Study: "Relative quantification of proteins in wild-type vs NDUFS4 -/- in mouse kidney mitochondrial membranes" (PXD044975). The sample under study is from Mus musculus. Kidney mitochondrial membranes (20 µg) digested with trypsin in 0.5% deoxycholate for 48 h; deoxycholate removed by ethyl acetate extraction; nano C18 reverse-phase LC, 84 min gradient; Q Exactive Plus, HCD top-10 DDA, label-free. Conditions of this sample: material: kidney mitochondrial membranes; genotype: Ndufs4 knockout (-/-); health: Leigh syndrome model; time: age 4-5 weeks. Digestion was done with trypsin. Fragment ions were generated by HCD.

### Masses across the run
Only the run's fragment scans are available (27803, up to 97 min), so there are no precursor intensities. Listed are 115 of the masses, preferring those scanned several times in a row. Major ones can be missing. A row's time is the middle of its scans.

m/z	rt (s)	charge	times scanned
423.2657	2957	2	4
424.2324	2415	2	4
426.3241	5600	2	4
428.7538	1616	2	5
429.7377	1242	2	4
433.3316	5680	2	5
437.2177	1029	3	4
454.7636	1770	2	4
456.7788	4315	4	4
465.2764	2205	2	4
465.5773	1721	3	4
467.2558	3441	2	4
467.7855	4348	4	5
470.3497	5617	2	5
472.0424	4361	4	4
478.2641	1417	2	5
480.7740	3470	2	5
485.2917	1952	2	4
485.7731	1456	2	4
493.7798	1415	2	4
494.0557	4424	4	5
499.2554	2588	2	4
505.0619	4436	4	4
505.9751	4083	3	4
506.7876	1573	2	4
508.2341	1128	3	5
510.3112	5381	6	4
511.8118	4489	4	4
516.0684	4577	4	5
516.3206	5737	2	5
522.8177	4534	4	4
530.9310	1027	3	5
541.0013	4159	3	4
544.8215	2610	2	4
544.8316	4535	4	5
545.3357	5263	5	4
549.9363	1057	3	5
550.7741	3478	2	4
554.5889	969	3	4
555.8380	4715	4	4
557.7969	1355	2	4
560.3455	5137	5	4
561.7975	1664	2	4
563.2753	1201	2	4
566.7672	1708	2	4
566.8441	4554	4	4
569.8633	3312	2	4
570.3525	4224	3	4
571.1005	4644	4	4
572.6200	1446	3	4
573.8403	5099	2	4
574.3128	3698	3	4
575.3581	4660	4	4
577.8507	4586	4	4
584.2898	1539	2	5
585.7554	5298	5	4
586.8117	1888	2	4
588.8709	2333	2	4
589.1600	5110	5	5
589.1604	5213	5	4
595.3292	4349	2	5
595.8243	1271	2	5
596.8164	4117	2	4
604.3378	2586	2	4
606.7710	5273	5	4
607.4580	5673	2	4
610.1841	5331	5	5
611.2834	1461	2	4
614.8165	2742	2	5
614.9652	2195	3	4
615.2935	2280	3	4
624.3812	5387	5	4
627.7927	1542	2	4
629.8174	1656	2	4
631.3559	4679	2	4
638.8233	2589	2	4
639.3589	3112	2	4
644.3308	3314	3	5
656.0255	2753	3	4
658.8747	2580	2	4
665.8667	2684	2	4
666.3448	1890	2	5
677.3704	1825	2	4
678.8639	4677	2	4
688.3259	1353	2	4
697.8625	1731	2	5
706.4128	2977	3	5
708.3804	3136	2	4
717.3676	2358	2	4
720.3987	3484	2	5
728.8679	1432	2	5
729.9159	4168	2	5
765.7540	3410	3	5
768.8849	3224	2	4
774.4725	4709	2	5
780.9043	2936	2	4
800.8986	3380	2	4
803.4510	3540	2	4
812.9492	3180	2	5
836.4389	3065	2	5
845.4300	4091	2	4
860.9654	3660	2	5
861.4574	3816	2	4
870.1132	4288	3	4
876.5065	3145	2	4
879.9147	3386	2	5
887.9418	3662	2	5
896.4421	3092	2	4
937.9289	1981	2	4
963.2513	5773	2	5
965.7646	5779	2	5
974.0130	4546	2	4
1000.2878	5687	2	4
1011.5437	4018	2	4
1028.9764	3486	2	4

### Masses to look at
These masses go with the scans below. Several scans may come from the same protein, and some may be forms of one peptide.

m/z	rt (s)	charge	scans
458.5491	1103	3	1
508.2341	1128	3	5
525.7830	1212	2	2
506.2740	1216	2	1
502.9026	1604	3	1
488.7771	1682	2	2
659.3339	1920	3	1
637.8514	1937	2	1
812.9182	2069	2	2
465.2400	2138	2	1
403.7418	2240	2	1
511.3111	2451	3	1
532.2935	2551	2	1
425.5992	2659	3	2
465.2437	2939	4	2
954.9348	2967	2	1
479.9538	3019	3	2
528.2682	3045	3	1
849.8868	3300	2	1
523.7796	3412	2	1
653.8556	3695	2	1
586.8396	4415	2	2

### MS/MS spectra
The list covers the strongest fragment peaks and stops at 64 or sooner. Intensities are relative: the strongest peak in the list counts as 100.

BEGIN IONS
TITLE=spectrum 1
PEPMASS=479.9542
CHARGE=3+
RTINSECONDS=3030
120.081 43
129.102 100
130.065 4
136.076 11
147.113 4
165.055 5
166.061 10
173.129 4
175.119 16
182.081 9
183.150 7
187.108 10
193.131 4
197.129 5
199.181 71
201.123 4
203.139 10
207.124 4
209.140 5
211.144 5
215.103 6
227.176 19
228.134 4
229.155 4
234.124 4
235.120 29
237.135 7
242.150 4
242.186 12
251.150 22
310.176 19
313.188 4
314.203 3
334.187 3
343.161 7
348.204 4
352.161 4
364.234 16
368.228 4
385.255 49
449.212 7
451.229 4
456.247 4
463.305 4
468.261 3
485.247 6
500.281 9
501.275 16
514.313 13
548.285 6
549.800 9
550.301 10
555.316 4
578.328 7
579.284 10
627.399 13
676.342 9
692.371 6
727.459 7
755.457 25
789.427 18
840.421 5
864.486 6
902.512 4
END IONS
Putative peptide: LILPHVDVQLKY
ID confidence: strong, 85%
Competing matches: something unlisted (very weak, 15%)
Peak labels: Imm-Y = 136.08 | y1 = 182.08 | a2 = 199.18 | b2 = 227.18 | y2 = 310.18 | internal-PHV = 334.19 | internal-DVQ = 343.16 | internal-LPH = 348.20 | internal-HVD = 352.16 | internal-PHVD = 449.21 | internal-HVDV = 451.23 | internal-DVQL = 456.25 | y8++ = 501.28 | internal-PHVDV = 548.29 | y9++ = 549.80 | y9++ isotope = 550.30 | internal-PHVDVQ = 676.34 | y7 = 864.49

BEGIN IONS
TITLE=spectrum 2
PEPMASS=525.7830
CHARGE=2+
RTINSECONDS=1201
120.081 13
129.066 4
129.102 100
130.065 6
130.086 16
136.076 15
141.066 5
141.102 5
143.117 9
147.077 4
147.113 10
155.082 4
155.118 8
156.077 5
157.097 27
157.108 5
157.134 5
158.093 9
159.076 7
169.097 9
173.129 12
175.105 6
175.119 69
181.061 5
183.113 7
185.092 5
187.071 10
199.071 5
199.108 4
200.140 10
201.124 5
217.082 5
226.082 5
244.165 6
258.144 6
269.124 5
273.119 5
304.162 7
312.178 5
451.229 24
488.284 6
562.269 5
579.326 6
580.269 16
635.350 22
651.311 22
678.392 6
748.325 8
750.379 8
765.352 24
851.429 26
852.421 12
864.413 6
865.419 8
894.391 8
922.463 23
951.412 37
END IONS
Putative peptide: KATDFVVDR
ID confidence: very strong, 99%
Peak labels: Imm-F = 120.08 | y1-H2O = 157.11 | y1-NH3 = 158.09 | y1 = 175.12 | b2-NH3 = 183.11 | b2 = 200.14 | y2-NH3 = 273.12 | y4 = 488.28 | y5 = 635.35 | y6 = 750.38 | y7 = 851.43 | y8 = 922.46

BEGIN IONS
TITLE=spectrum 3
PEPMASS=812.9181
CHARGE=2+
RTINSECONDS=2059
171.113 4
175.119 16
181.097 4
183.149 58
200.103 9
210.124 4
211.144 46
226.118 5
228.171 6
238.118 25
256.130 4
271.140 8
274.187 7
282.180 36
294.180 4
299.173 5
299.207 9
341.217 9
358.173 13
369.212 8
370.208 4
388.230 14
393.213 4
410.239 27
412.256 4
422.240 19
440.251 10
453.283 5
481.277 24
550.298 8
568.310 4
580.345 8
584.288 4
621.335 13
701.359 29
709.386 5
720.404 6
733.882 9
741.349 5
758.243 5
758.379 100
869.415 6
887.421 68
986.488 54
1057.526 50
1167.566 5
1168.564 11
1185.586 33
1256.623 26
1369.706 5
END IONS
Putative peptide: no peptide assigned

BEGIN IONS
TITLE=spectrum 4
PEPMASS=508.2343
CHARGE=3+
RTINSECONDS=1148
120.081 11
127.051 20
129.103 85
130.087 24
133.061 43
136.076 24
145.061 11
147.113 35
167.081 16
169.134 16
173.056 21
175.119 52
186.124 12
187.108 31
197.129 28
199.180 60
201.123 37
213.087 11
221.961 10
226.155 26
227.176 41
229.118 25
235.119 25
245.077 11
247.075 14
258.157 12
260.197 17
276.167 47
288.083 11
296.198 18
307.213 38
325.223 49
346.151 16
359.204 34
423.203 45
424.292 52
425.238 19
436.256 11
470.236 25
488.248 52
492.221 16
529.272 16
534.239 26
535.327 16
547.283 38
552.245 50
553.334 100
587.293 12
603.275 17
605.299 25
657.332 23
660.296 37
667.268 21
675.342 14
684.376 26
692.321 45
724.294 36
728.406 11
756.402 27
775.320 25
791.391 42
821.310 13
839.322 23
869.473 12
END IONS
Putative peptide: KPVVEMDGDEM[Oxidation]TR
ID confidence: very strong, 99%
Peak labels: y1 = 175.12 | b2 = 226.16 | y2-H2O = 258.16 | y2 = 276.17 | internal-DGD = 288.08 | internal-PVV = 296.20 | b3-H2O = 307.21 | b3 = 325.22 | y3-CH4SO = 359.20 | y3 = 423.20 | b4 = 424.29 | internal-PVVE = 425.24 | y4-CH4SO = 488.25 | y4-H2O = 534.24 | b5-H2O = 535.33 | y4 = 552.25 | b5 = 553.33 | y5-CH4SO = 603.28 | y6-CH4SO = 660.30 | y5 = 667.27 | b6 = 684.38 | y6 = 724.29 | y7-CH4SO = 775.32 | y7-H2O = 821.31 | y7 = 839.32

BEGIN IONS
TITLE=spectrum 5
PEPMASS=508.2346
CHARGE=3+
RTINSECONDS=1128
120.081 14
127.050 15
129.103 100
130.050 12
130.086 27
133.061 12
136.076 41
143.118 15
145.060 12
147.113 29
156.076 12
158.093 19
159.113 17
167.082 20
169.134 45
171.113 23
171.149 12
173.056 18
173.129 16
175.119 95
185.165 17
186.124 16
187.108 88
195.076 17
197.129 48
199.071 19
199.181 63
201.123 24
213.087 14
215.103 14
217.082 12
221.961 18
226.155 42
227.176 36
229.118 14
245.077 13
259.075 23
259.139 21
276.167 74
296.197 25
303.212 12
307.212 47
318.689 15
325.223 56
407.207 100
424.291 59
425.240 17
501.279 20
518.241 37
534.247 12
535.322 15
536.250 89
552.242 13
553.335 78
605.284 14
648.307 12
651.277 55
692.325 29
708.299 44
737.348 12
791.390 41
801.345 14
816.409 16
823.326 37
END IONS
The same precursor as scan 4 and at about the same time. A modification may sit on another residue here, which would move the fragments between the two sites. Recurring here: scan 4's b2, b3, b4, b5, y1 and y2.
Putative peptide: KPVVEM[Oxidation]DGDEMTR
ID confidence: very strong, 99%
Peak labels: internal-DG-CO = 145.06 | y1-NH3 = 158.09 | internal-PV-CO = 169.13 | internal-DG = 173.06 | y1 = 175.12 | internal-PV = 197.13 | internal-VE-CO = 201.12 | internal-DE-CO = 217.08 | b2 = 226.16 | internal-VE = 229.12 | internal-DE = 245.08 | y2-NH3 = 259.14 | y2 = 276.17 | internal-PVV = 296.20 | b3-H2O = 307.21 | b3 = 325.22 | y3 = 407.21 | b4 = 424.29 | internal-PVVE = 425.24 | y4-H2O = 518.24 | b5-H2O = 535.32 | y4 = 536.25 | b5 = 553.34 | y5 = 651.28 | y6 = 708.30 | y7 = 823.33

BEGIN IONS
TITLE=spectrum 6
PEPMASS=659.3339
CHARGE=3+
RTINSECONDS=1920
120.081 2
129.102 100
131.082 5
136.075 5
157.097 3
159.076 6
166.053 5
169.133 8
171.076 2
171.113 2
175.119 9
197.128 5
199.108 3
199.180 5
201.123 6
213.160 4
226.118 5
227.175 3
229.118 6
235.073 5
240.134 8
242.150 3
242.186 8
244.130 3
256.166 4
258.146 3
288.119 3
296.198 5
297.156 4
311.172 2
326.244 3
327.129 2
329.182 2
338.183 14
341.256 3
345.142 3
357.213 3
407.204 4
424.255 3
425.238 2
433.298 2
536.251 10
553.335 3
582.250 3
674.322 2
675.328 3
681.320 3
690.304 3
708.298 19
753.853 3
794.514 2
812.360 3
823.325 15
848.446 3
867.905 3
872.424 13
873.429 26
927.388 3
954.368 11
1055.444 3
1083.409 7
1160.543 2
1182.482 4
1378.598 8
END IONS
Relative to scan 5, this peptide measures about 453.30 Da heavier. Shared peaks include that scan's y1, y3, y4, y6 and y7.
Putative peptide: IKVEKPVVEMDGDEMTR
ID confidence: very strong, 99%
Peak labels: y1 = 175.12 | b2 = 242.19 | internal-PVV = 296.20 | b3 = 341.26 | internal-KVE = 357.21 | y3 = 407.20 | internal-PVVE = 425.24 | y4 = 536.25 | y6 = 708.30 | y13++ = 753.85 | b7 = 794.51 | y7 = 823.33 | y15++ = 867.91 | y8 = 954.37 | y9 = 1083.41 | y10 = 1182.48 | y12 = 1378.60

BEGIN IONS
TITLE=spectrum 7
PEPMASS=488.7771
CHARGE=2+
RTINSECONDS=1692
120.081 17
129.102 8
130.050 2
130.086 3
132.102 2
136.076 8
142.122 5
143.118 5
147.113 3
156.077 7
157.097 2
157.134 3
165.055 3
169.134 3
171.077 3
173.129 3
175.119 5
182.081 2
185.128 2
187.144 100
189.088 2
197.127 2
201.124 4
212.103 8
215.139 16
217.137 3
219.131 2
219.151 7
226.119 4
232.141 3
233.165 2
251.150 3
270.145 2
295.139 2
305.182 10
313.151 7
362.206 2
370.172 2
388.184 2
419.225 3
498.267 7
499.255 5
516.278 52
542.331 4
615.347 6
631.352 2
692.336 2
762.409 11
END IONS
Putative peptide: TIFVPNTGK
ID confidence: very strong, 99%
Peak labels: Imm-F = 120.08 | y1-H2O = 129.10 | y1-NH3 = 130.09 | y1 = 147.11 | a2 = 187.14 | b2-H2O = 197.13 | internal-PN = 212.10 | b2 = 215.14 | internal-PNT-H2O = 295.14 | y3 = 305.18 | internal-PNT = 313.15 | b3 = 362.21 | internal-PNTG = 370.17 | y4 = 419.23 | y5-H2O = 498.27 | y5-NH3 = 499.26 | y5 = 516.28 | y6 = 615.35 | y7 = 762.41

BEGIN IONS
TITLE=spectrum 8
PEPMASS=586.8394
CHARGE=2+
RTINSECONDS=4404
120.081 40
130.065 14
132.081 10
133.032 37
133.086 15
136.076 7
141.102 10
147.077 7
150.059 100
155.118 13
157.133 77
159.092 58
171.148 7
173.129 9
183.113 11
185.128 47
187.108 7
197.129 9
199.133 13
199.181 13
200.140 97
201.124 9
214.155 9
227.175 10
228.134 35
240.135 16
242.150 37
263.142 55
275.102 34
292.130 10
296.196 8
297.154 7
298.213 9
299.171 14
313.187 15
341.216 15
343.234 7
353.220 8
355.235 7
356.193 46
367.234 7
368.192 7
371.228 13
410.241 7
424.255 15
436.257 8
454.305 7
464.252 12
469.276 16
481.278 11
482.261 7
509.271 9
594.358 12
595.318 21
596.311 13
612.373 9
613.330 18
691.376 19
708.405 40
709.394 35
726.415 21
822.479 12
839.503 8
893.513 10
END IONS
Putative peptide: NIQLGSLIALM
ID confidence: very strong, 99%
Peak labels: y1 = 150.06 | internal-IA-CO = 157.13 | internal-SL-CO = 173.13 | internal-SL-H2O = 183.11 | internal-IA = 185.13 | internal-LI-CO = 199.18 | a2 = 200.14 | internal-SL = 201.12 | internal-IQ-CO = 214.16 | internal-LI = 227.18 | b2 = 228.13 | internal-IQ = 242.15 | y2 = 263.14 | internal-LIA = 298.21 | internal-QLG = 299.17 | internal-IQL = 355.24 | b3 = 356.19 | internal-LGSL = 371.23 | b4 = 469.28 | b5-NH3 = 509.27 | b6-H2O = 595.32 | b6 = 613.33 | b7-H2O = 708.41 | b7-NH3 = 709.39 | b7 = 726.42 | b8-NH3 = 822.48 | b8 = 839.50 | b9-NH3 = 893.51

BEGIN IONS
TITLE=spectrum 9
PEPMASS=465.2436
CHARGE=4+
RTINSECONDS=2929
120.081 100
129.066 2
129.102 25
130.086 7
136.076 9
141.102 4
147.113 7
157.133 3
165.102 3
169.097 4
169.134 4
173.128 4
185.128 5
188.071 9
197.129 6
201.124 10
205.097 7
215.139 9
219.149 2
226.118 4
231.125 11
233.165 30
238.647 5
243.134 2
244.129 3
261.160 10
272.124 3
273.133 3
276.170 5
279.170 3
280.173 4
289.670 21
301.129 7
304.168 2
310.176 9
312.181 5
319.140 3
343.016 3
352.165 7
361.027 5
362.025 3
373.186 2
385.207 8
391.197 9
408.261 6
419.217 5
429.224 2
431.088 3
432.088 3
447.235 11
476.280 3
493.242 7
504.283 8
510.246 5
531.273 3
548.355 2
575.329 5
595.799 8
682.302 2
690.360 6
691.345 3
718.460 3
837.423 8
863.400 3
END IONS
Putative peptide: FKDIFQEIFDKHYK
ID confidence: very strong, 99%
Peak labels: Imm-F = 120.08 | y1-H2O = 129.10 | y1-NH3 = 130.09 | Imm-Y = 136.08 | y1 = 147.11 | internal-EI-CO = 215.14 | internal-IF-CO = 233.17 | internal-EI = 243.13 | b4-NH3++ = 244.13 | internal-IF = 261.16 | internal-HY-CO = 273.13 | b2 = 276.17 | internal-HY = 301.13 | y2 = 310.18 | b3-H2O = 373.19 | b3 = 391.20 | y6++ = 419.22 | y3-H2O = 429.22 | y3 = 447.24 | b4 = 504.28 | y8-H2O++ = 531.27 | y4 = 575.33 | y9-NH3++ = 595.80 | y5 = 690.36 | y6 = 837.42

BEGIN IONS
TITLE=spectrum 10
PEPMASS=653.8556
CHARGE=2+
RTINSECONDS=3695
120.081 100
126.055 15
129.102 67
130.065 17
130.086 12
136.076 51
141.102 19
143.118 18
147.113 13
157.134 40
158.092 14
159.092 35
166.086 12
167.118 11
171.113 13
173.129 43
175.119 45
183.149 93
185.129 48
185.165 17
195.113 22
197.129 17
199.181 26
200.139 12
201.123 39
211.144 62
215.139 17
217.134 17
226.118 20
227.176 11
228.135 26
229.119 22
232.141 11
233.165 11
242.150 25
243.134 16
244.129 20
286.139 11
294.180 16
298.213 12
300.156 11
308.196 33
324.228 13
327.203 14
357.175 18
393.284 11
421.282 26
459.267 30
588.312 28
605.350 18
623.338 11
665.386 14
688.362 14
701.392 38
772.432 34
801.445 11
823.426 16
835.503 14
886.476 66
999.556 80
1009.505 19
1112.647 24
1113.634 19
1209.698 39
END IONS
Putative peptide: LAIWEATLDKF
ID confidence: moderate, 80%
Competing matches: something unlisted (very weak, 20%)
Peak labels: Imm-F = 120.08 | a2 = 157.13 | Imm-W = 159.09 | y1 = 166.09 | b2-H2O = 167.12 | b2 = 185.13 | y2 = 294.18 | b3 = 298.21 | y10-H2O++ = 588.31 | y5 = 623.34 | y7 = 823.43 | y8 = 1009.51

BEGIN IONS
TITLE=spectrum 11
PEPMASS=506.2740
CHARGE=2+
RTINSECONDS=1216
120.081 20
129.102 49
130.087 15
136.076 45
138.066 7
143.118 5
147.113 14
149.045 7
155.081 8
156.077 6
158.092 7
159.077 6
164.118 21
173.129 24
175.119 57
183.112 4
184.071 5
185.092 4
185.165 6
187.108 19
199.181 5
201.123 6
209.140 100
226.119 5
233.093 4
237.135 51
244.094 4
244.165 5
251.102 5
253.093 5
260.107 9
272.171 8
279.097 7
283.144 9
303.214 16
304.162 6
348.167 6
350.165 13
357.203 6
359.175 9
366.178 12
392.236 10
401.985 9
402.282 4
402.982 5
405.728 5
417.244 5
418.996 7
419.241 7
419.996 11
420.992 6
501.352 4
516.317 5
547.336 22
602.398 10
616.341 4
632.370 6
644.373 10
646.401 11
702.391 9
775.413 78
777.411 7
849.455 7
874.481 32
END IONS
Putative peptide: HVMQVLER
ID confidence: very strong, 99%
Peak labels: y1-NH3 = 158.09 | y1 = 175.12 | a2 = 209.14 | b2 = 237.14 | internal-MQ = 260.11 | y2 = 304.16 | b3-H2O = 350.17 | internal-VMQ = 359.18 | y3 = 417.24 | y4 = 516.32 | y5 = 644.37 | y6 = 775.41 | y7 = 874.48

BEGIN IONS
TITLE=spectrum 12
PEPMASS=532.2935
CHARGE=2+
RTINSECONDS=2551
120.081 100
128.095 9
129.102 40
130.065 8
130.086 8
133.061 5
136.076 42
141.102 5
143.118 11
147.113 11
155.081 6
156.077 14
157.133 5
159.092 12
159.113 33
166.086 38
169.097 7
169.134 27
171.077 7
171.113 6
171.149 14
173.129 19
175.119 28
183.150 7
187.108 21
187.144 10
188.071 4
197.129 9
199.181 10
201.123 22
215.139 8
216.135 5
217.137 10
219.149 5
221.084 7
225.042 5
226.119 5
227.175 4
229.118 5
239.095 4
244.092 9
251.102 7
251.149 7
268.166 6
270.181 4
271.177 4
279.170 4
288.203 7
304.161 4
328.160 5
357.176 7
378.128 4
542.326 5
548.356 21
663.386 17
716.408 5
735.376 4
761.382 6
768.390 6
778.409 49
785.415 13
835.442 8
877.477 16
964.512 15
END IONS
Putative peptide: VSVN[Deamidated]DFIIR
ID confidence: very strong, 99%
Peak labels: Imm-F = 120.08 | a2 = 159.11 | b2-H2O = 169.10 | y1 = 175.12 | b2 = 187.11 | b3-H2O = 268.17 | y2-NH3 = 271.18 | y2 = 288.20 | internal-N[Deamidated]DF = 378.13 | y4 = 548.36 | y5 = 663.39 | y6-NH3 = 761.38 | y6 = 778.41 | y7 = 877.48 | y8 = 964.51

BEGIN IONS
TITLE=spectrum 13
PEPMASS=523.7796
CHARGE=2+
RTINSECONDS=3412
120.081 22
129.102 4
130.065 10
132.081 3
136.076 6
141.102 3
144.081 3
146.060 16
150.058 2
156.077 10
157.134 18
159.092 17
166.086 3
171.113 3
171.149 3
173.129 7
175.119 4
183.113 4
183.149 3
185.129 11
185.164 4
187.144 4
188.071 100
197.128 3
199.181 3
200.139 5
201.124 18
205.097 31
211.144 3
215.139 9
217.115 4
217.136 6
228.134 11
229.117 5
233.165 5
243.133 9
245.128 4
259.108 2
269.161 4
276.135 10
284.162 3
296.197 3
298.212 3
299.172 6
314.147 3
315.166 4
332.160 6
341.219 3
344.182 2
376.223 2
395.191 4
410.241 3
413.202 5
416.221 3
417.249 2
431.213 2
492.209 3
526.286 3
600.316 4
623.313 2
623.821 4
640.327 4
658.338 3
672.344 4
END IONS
Putative peptide: IETSINLAW
ID confidence: very strong, 99%
Peak labels: Imm-W = 159.09 | y1 = 205.10 | a2 = 215.14 | b2 = 243.13 | y2 = 276.14 | internal-NLA = 299.17 | internal-SIN = 315.17 | internal-INL = 341.22 | b3 = 344.18 | b4-H2O = 413.20 | b4 = 431.21 | b5-H2O = 526.29 | b6-H2O = 640.33 | b6 = 658.34

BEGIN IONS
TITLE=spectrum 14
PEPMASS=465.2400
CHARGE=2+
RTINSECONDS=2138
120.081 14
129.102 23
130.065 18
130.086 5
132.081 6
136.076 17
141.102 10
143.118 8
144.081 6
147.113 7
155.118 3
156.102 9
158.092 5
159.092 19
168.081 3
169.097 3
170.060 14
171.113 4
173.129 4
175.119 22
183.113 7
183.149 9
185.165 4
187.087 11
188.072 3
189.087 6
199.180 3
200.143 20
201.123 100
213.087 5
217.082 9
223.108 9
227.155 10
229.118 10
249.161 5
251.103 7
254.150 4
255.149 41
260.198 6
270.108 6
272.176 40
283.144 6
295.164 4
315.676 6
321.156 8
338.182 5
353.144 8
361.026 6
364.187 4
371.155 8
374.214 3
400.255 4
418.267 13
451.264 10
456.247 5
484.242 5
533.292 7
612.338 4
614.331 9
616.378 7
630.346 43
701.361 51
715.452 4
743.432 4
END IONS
Putative peptide: DISYLYR
ID confidence: very weak, 35%
Competing matches: SLYDYLR (very weak, 35%); something unlisted (very weak, 30%)
Different peptides fit this precursor.
Peak labels (top candidate): Imm-Y = 136.08 | y1-NH3 = 158.09 | y1 = 175.12 | a2 = 201.12 | b2 = 229.12 | y2-NH3 = 321.16 | y2 = 338.18 | internal-ISY = 364.19 | y3 = 451.26 | y4 = 614.33 | y5 = 701.36

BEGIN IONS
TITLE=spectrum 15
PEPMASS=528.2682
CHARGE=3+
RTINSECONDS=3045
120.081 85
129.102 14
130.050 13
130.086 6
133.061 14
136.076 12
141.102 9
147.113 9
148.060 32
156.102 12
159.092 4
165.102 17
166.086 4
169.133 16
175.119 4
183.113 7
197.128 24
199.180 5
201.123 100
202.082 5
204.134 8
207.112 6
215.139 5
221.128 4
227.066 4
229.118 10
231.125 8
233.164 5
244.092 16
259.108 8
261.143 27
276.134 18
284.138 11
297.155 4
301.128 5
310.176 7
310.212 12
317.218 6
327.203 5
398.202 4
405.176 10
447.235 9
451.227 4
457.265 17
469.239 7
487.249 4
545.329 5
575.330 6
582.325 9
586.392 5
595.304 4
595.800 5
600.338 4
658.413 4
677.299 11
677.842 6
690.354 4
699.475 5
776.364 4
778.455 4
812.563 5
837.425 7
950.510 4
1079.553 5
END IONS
Relative to scan 9, the neutral mass is about 275.16 Da lighter. The peaks in common include scan 9's y1, y2, y3, y4, y5 and y6. Moved by the same mass: that scan's b4 to 229.12 (b2 here).
Putative peptide: DIFQEIFDKHYK
ID confidence: very strong, 99%
Peak labels: Imm-F = 120.08 | y1-H2O = 129.10 | y1-NH3 = 130.09 | Imm-Y = 136.08 | y1 = 147.11 | a2 = 201.12 | b2 = 229.12 | y2 = 310.18 | internal-FQE = 405.18 | y3 = 447.24 | y4 = 575.33 | y9-H2O++ = 595.30 | y9-NH3++ = 595.80 | y10++ = 677.84 | y5 = 690.35 | y6 = 837.43 | y7 = 950.51 | y8 = 1079.55

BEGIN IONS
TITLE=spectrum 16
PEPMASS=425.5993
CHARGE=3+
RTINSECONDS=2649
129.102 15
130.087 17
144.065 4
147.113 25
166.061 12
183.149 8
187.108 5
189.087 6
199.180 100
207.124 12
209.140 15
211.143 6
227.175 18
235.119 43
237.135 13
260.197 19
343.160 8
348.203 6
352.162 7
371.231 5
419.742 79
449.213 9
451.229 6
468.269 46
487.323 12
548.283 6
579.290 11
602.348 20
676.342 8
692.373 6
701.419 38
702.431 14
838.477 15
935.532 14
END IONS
Against scan 1, the neutral mass is about 163.06 Da lighter. Shared peaks include scan 1's b2. Shifted by that mass, divided by the ion's charge: scan 1's y2 to 147.11 (y1 here), y7 to 701.42 (y6 here), y8++ to 419.74 (y7++ here), y9++ to 468.27 (y8++ here).
Putative peptide: LILPHVDVQLK
ID confidence: very strong, 99%
Peak labels: y1-H2O = 129.10 | y1-NH3 = 130.09 | y1 = 147.11 | internal-LP-CO = 183.15 | a2 = 199.18 | internal-PH-CO = 207.12 | internal-HV-CO = 209.14 | internal-LP = 211.14 | b2 = 227.18 | internal-PH = 235.12 | internal-HV = 237.14 | y2 = 260.20 | internal-DVQ = 343.16 | internal-LPH = 348.20 | internal-HVD = 352.16 | y3-NH3 = 371.23 | y7++ = 419.74 | internal-PHVD = 449.21 | internal-HVDV = 451.23 | y8++ = 468.27 | y4 = 487.32 | internal-PHVDV = 548.28 | y5 = 602.35 | internal-PHVDVQ = 676.34 | y6 = 701.42 | y7 = 838.48 | y8 = 935.53

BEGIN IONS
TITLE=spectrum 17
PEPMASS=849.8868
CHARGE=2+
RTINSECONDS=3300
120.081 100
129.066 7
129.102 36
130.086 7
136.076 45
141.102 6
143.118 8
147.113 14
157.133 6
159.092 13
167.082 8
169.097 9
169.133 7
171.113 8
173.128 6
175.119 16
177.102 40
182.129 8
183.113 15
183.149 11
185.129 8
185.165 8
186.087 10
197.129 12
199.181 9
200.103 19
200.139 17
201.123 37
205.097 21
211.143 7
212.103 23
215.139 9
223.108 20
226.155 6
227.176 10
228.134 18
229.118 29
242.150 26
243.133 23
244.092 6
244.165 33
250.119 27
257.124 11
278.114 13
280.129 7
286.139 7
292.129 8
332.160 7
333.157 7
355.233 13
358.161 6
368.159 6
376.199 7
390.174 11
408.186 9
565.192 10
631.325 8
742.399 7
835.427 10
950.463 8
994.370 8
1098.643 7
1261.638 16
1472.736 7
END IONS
Putative peptide: NYDGDVQSDILAQGFG
ID confidence: moderate, 80%
Competing matches: something unlisted (very weak, 20%)
Peak labels: Imm-F = 120.08 | Imm-Y = 136.08 | y2-H2O = 205.10 | y2 = 223.11 | a2 = 250.12 | internal-AQG = 257.12 | b2 = 278.11 | y3 = 280.13 | internal-QGF = 333.16 | y4 = 408.19 | b5 = 565.19 | b9 = 994.37

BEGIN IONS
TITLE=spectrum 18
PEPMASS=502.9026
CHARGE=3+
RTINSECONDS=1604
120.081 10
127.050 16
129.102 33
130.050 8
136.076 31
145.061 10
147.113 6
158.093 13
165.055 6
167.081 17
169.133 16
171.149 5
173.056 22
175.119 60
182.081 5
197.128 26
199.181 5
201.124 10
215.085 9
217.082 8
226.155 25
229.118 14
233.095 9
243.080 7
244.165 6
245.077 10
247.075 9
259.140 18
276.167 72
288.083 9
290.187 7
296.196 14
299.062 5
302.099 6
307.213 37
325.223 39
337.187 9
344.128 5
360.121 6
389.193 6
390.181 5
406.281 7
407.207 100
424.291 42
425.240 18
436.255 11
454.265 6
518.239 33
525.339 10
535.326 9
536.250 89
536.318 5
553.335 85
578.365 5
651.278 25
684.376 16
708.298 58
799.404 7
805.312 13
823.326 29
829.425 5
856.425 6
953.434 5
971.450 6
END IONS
Compared with scan 4, this peptide measures about 16.00 Da lighter. The peaks in common include that scan's b2, b3, b4, b5, b6, y1 and y2. Moved by the same mass: scan 4's y3 to 407.21, y4 to 536.25, y5 to 651.28, y6 to 708.30, y7 to 823.33.
Putative peptide: KPVVEMDGDEMTR
ID confidence: very strong, 99%
Peak labels: internal-DG-CO = 145.06 | y1-NH3 = 158.09 | internal-PV-CO = 169.13 | internal-DG = 173.06 | y1 = 175.12 | internal-PV = 197.13 | internal-VE-CO = 201.12 | internal-MT-H2O = 215.09 | internal-DE-CO = 217.08 | b2 = 226.16 | internal-VE = 229.12 | internal-MT = 233.10 | internal-DE = 245.08 | internal-MD = 247.08 | y2-NH3 = 259.14 | y2 = 276.17 | internal-DGD = 288.08 | internal-PVV = 296.20 | internal-GDE = 302.10 | b3-H2O = 307.21 | b3 = 325.22 | y3-H2O = 389.19 | y3-NH3 = 390.18 | b4-H2O = 406.28 | y3 = 407.21 | b4 = 424.29 | internal-PVVE = 425.24 | y4-H2O = 518.24 | a5 = 525.34 | b5-H2O = 535.33 | y4 = 536.25 | b5 = 553.34 | y5 = 651.28 | b6 = 684.38 | y6 = 708.30 | b7 = 799.40 | y7-H2O = 805.31 | y7 = 823.33 | b8 = 856.43 | b9-H2O = 953.43 | b9 = 971.45

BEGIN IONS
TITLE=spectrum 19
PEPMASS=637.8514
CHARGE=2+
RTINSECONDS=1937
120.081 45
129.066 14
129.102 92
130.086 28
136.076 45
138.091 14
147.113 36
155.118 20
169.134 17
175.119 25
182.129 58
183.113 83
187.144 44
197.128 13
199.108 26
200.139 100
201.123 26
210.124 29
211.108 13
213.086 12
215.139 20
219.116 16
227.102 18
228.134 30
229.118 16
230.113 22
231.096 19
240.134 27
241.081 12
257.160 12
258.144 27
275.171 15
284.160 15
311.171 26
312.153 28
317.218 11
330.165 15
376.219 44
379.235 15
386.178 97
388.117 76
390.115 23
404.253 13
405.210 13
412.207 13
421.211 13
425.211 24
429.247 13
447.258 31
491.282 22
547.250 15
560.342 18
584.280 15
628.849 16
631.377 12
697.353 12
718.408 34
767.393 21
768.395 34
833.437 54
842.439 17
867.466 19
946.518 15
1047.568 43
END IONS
Putative peptide: QVTIDSALATQK
ID confidence: very strong, 99%
Peak labels: y1-H2O = 129.10 | y1-NH3 = 130.09 | y1 = 147.11 | a2 = 200.14 | b2-H2O = 210.12 | b2-NH3 = 211.11 | b2 = 228.13 | y2-H2O = 257.16 | y2-NH3 = 258.14 | y2 = 275.17 | b3-H2O = 311.17 | b3-NH3 = 312.15 | internal-TID = 330.17 | y3 = 376.22 | y4-H2O = 429.25 | y4 = 447.26 | y5 = 560.34 | prec-H2O++ = 628.85 | y6 = 631.38 | b7-H2O = 697.35 | y7 = 718.41 | y8 = 833.44 | y9 = 946.52 | y10 = 1047.57

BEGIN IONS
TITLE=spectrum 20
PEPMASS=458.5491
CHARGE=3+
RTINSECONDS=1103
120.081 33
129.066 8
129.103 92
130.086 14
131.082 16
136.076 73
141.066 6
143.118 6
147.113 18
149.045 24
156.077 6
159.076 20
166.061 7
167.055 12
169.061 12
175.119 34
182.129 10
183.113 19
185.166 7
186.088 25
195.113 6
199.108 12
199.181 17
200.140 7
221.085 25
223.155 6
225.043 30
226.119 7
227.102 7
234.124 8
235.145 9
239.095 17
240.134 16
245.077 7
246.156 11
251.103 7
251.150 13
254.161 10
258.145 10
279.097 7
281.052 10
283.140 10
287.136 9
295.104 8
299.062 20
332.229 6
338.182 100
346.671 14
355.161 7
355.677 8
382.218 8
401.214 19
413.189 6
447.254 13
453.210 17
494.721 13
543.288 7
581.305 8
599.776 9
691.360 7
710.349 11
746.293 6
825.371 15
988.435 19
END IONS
Putative peptide: TGQVYDEKDYR
ID confidence: very strong, 99%
Peak labels: a2 = 131.08 | Imm-Y = 136.08 | b2-H2O = 141.07 | b2 = 159.08 | y1 = 175.12 | b3 = 287.14 | y2 = 338.18 | y5-H2O++ = 346.67 | y5++ = 355.68 | y6++ = 413.19 | y3 = 453.21 | y7++ = 494.72 | y4 = 581.31 | y9-NH3++ = 599.78 | y5 = 710.35 | y6 = 825.37 | y7 = 988.44

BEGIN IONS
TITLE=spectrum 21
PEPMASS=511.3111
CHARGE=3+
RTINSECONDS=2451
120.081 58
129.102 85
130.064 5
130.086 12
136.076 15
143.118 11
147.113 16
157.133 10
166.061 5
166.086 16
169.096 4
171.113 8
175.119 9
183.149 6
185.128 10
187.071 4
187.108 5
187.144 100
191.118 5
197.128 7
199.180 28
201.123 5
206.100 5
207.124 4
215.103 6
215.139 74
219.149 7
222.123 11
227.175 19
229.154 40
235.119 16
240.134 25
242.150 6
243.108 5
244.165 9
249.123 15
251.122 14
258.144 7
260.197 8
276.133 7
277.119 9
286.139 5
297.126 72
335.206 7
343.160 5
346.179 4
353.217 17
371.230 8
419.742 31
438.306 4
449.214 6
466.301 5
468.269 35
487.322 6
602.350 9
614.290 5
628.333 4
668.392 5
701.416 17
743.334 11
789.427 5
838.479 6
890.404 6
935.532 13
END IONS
Against scan 16, the neutral mass is about 257.14 Da heavier. Shared peaks include scan 16's y2, y4, y5, y6, y7, y7++, y8 and y8++.
Putative peptide: EKLILPHVDVQLK
ID confidence: very strong, 99%
Peak labels: y1-H2O = 129.10 | y1-NH3 = 130.09 | y1 = 147.11 | b2-H2O = 240.13 | y4++ = 244.17 | b2 = 258.14 | y2 = 260.20 | internal-DVQ = 343.16 | b3-H2O = 353.22 | b3 = 371.23 | y7++ = 419.74 | internal-PHVD = 449.21 | b4-H2O = 466.30 | y8++ = 468.27 | y4 = 487.32 | y5 = 602.35 | y6 = 701.42 | y7 = 838.48 | y8 = 935.53

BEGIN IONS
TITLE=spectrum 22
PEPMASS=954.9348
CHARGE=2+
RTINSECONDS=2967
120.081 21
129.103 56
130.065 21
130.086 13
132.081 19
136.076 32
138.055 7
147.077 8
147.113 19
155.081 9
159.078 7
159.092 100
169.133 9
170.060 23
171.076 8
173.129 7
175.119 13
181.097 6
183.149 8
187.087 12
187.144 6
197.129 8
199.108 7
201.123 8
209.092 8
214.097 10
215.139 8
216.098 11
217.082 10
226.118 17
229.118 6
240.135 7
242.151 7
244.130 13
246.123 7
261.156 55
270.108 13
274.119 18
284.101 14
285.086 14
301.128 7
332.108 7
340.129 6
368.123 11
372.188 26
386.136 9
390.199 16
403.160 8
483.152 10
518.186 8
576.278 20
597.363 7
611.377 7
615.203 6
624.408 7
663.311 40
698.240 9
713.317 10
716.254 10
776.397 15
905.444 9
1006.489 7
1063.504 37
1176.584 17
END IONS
Putative peptide: WN[Deamidated]TDNTLGTEISWENK
ID confidence: strong, 85%
Competing matches: something unlisted (very weak, 15%)
Peak labels: y1-H2O = 129.10 | y1-NH3 = 130.09 | y1 = 147.11 | internal-GT = 159.08 | Imm-W = 159.09 | internal-IS-CO = 173.13 | internal-TL-CO = 187.14 | internal-TL-H2O = 197.13 | internal-IS = 201.12 | internal-TL = 215.14 | internal-NT = 216.10 | internal-N[Deamidated]T = 217.08 | y2-NH3 = 244.13 | y2 = 261.16 | a2 = 274.12 | b2-H2O = 284.10 | b2-NH3 = 285.09 | internal-N[Deamidated]TD = 332.11 | y3-H2O = 372.19 | b3-NH3 = 386.14 | y3 = 390.20 | b3 = 403.16 | b4 = 518.19 | y4 = 576.28 | b5-NH3 = 615.20 | y5 = 663.31 | b6-NH3 = 716.25 | y6 = 776.40 | y7 = 905.44 | y8 = 1006.49 | y9 = 1063.50 | y10 = 1176.58

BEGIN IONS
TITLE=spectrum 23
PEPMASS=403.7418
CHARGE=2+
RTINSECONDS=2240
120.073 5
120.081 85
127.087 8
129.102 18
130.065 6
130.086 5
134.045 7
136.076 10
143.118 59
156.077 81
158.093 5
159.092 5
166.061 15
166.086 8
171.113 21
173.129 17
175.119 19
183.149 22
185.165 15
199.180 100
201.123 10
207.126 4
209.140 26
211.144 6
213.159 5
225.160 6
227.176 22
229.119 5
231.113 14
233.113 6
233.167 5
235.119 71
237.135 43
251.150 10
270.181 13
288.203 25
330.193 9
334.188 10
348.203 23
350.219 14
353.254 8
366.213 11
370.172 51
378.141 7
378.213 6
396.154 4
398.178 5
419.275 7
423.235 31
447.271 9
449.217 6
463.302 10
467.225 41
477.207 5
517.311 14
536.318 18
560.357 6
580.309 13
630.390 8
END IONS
Compared with scan 16, the neutral mass is about 468.31 Da lighter. The peaks in common include that scan's b2. Moved by the same mass: that scan's y5 to 134.05 (y1 here), y6 to 233.11 (y2 here), y7 to 370.17 (y3 here), y8 to 467.23 (y4 here).
Putative peptide: LILPHVD
ID confidence: very strong, 98%
Peak labels: y1 = 134.05 | a2 = 199.18 | b2 = 227.18 | y2 = 233.11 | internal-PHV = 334.19 | internal-LPH = 348.20 | y3 = 370.17 | internal-LPHV = 447.27 | y4-H2O = 449.22 | y4 = 467.23 | y5 = 580.31

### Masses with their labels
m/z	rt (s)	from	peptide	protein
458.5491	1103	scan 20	TGQVYDEKDYR	Ndufs6
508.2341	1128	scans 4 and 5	KPVVEMDGDEM[Oxidation]TR	Idh2
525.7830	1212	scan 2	KATDFVVDR	Idh2
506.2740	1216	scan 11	HVMQVLER	Rmnd1
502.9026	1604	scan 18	KPVVEMDGDEMTR	Idh2
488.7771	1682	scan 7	TIFVPNTGK	Vdac3
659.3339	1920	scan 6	IKVEKPVVEMDGDEMTR	Idh2
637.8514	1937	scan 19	QVTIDSALATQK	Idh2
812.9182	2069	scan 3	unknown	-
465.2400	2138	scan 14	DISYLYR (only a guess)	-
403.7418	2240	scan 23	LILPHVD	Idh2
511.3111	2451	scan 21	EKLILPHVDVQLK	Idh2
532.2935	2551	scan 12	VSVN[Deamidated]DFIIR	Pdhx
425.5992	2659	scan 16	LILPHVDVQLK	Idh2
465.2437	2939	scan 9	FKDIFQEIFDKHYK	Idh2
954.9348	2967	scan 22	WN[Deamidated]TDNTLGTEISWENK	Vdac3
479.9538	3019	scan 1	LILPHVDVQLKY	Idh2
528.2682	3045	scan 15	DIFQEIFDKHYK	Idh2
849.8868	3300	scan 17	NYDGDVQSDILAQGFG (uncertain)	Idh2, if the peptide is right
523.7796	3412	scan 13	IETSINLAW	Vdac3
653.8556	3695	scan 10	LAIWEATLDKF (uncertain)	Rmnd1, if the peptide is right
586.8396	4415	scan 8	NIQLGSLIALM	Pdhx

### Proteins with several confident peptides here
- Scans 1, 2, 4, 5, 6, 9, 15, 16, 18, 19, 21 and 23: 10 peptides of Isocitrate dehydrogenase [NADP], mitochondrial (Idh2, P54071). These scans cover residues 44-60, 68-81, 95-106, 180-188 and 262-275 of its 452 residues. Scan 17 may belong here too.
- Scans 7, 13 and 22: 3 peptides of Non-selective voltage-gated ion channel VDAC3 (Vdac3, Q60931). These scans cover residues 75-90, 101-109 and 202-210 of its 283 residues.
- Scans 8 and 12: 2 peptides of Pyruvate dehydrogenase protein X component, mitochondrial (Pdhx, Q8BKZ9). These scans cover residues 121-131 and 326-334 of its 501 residues.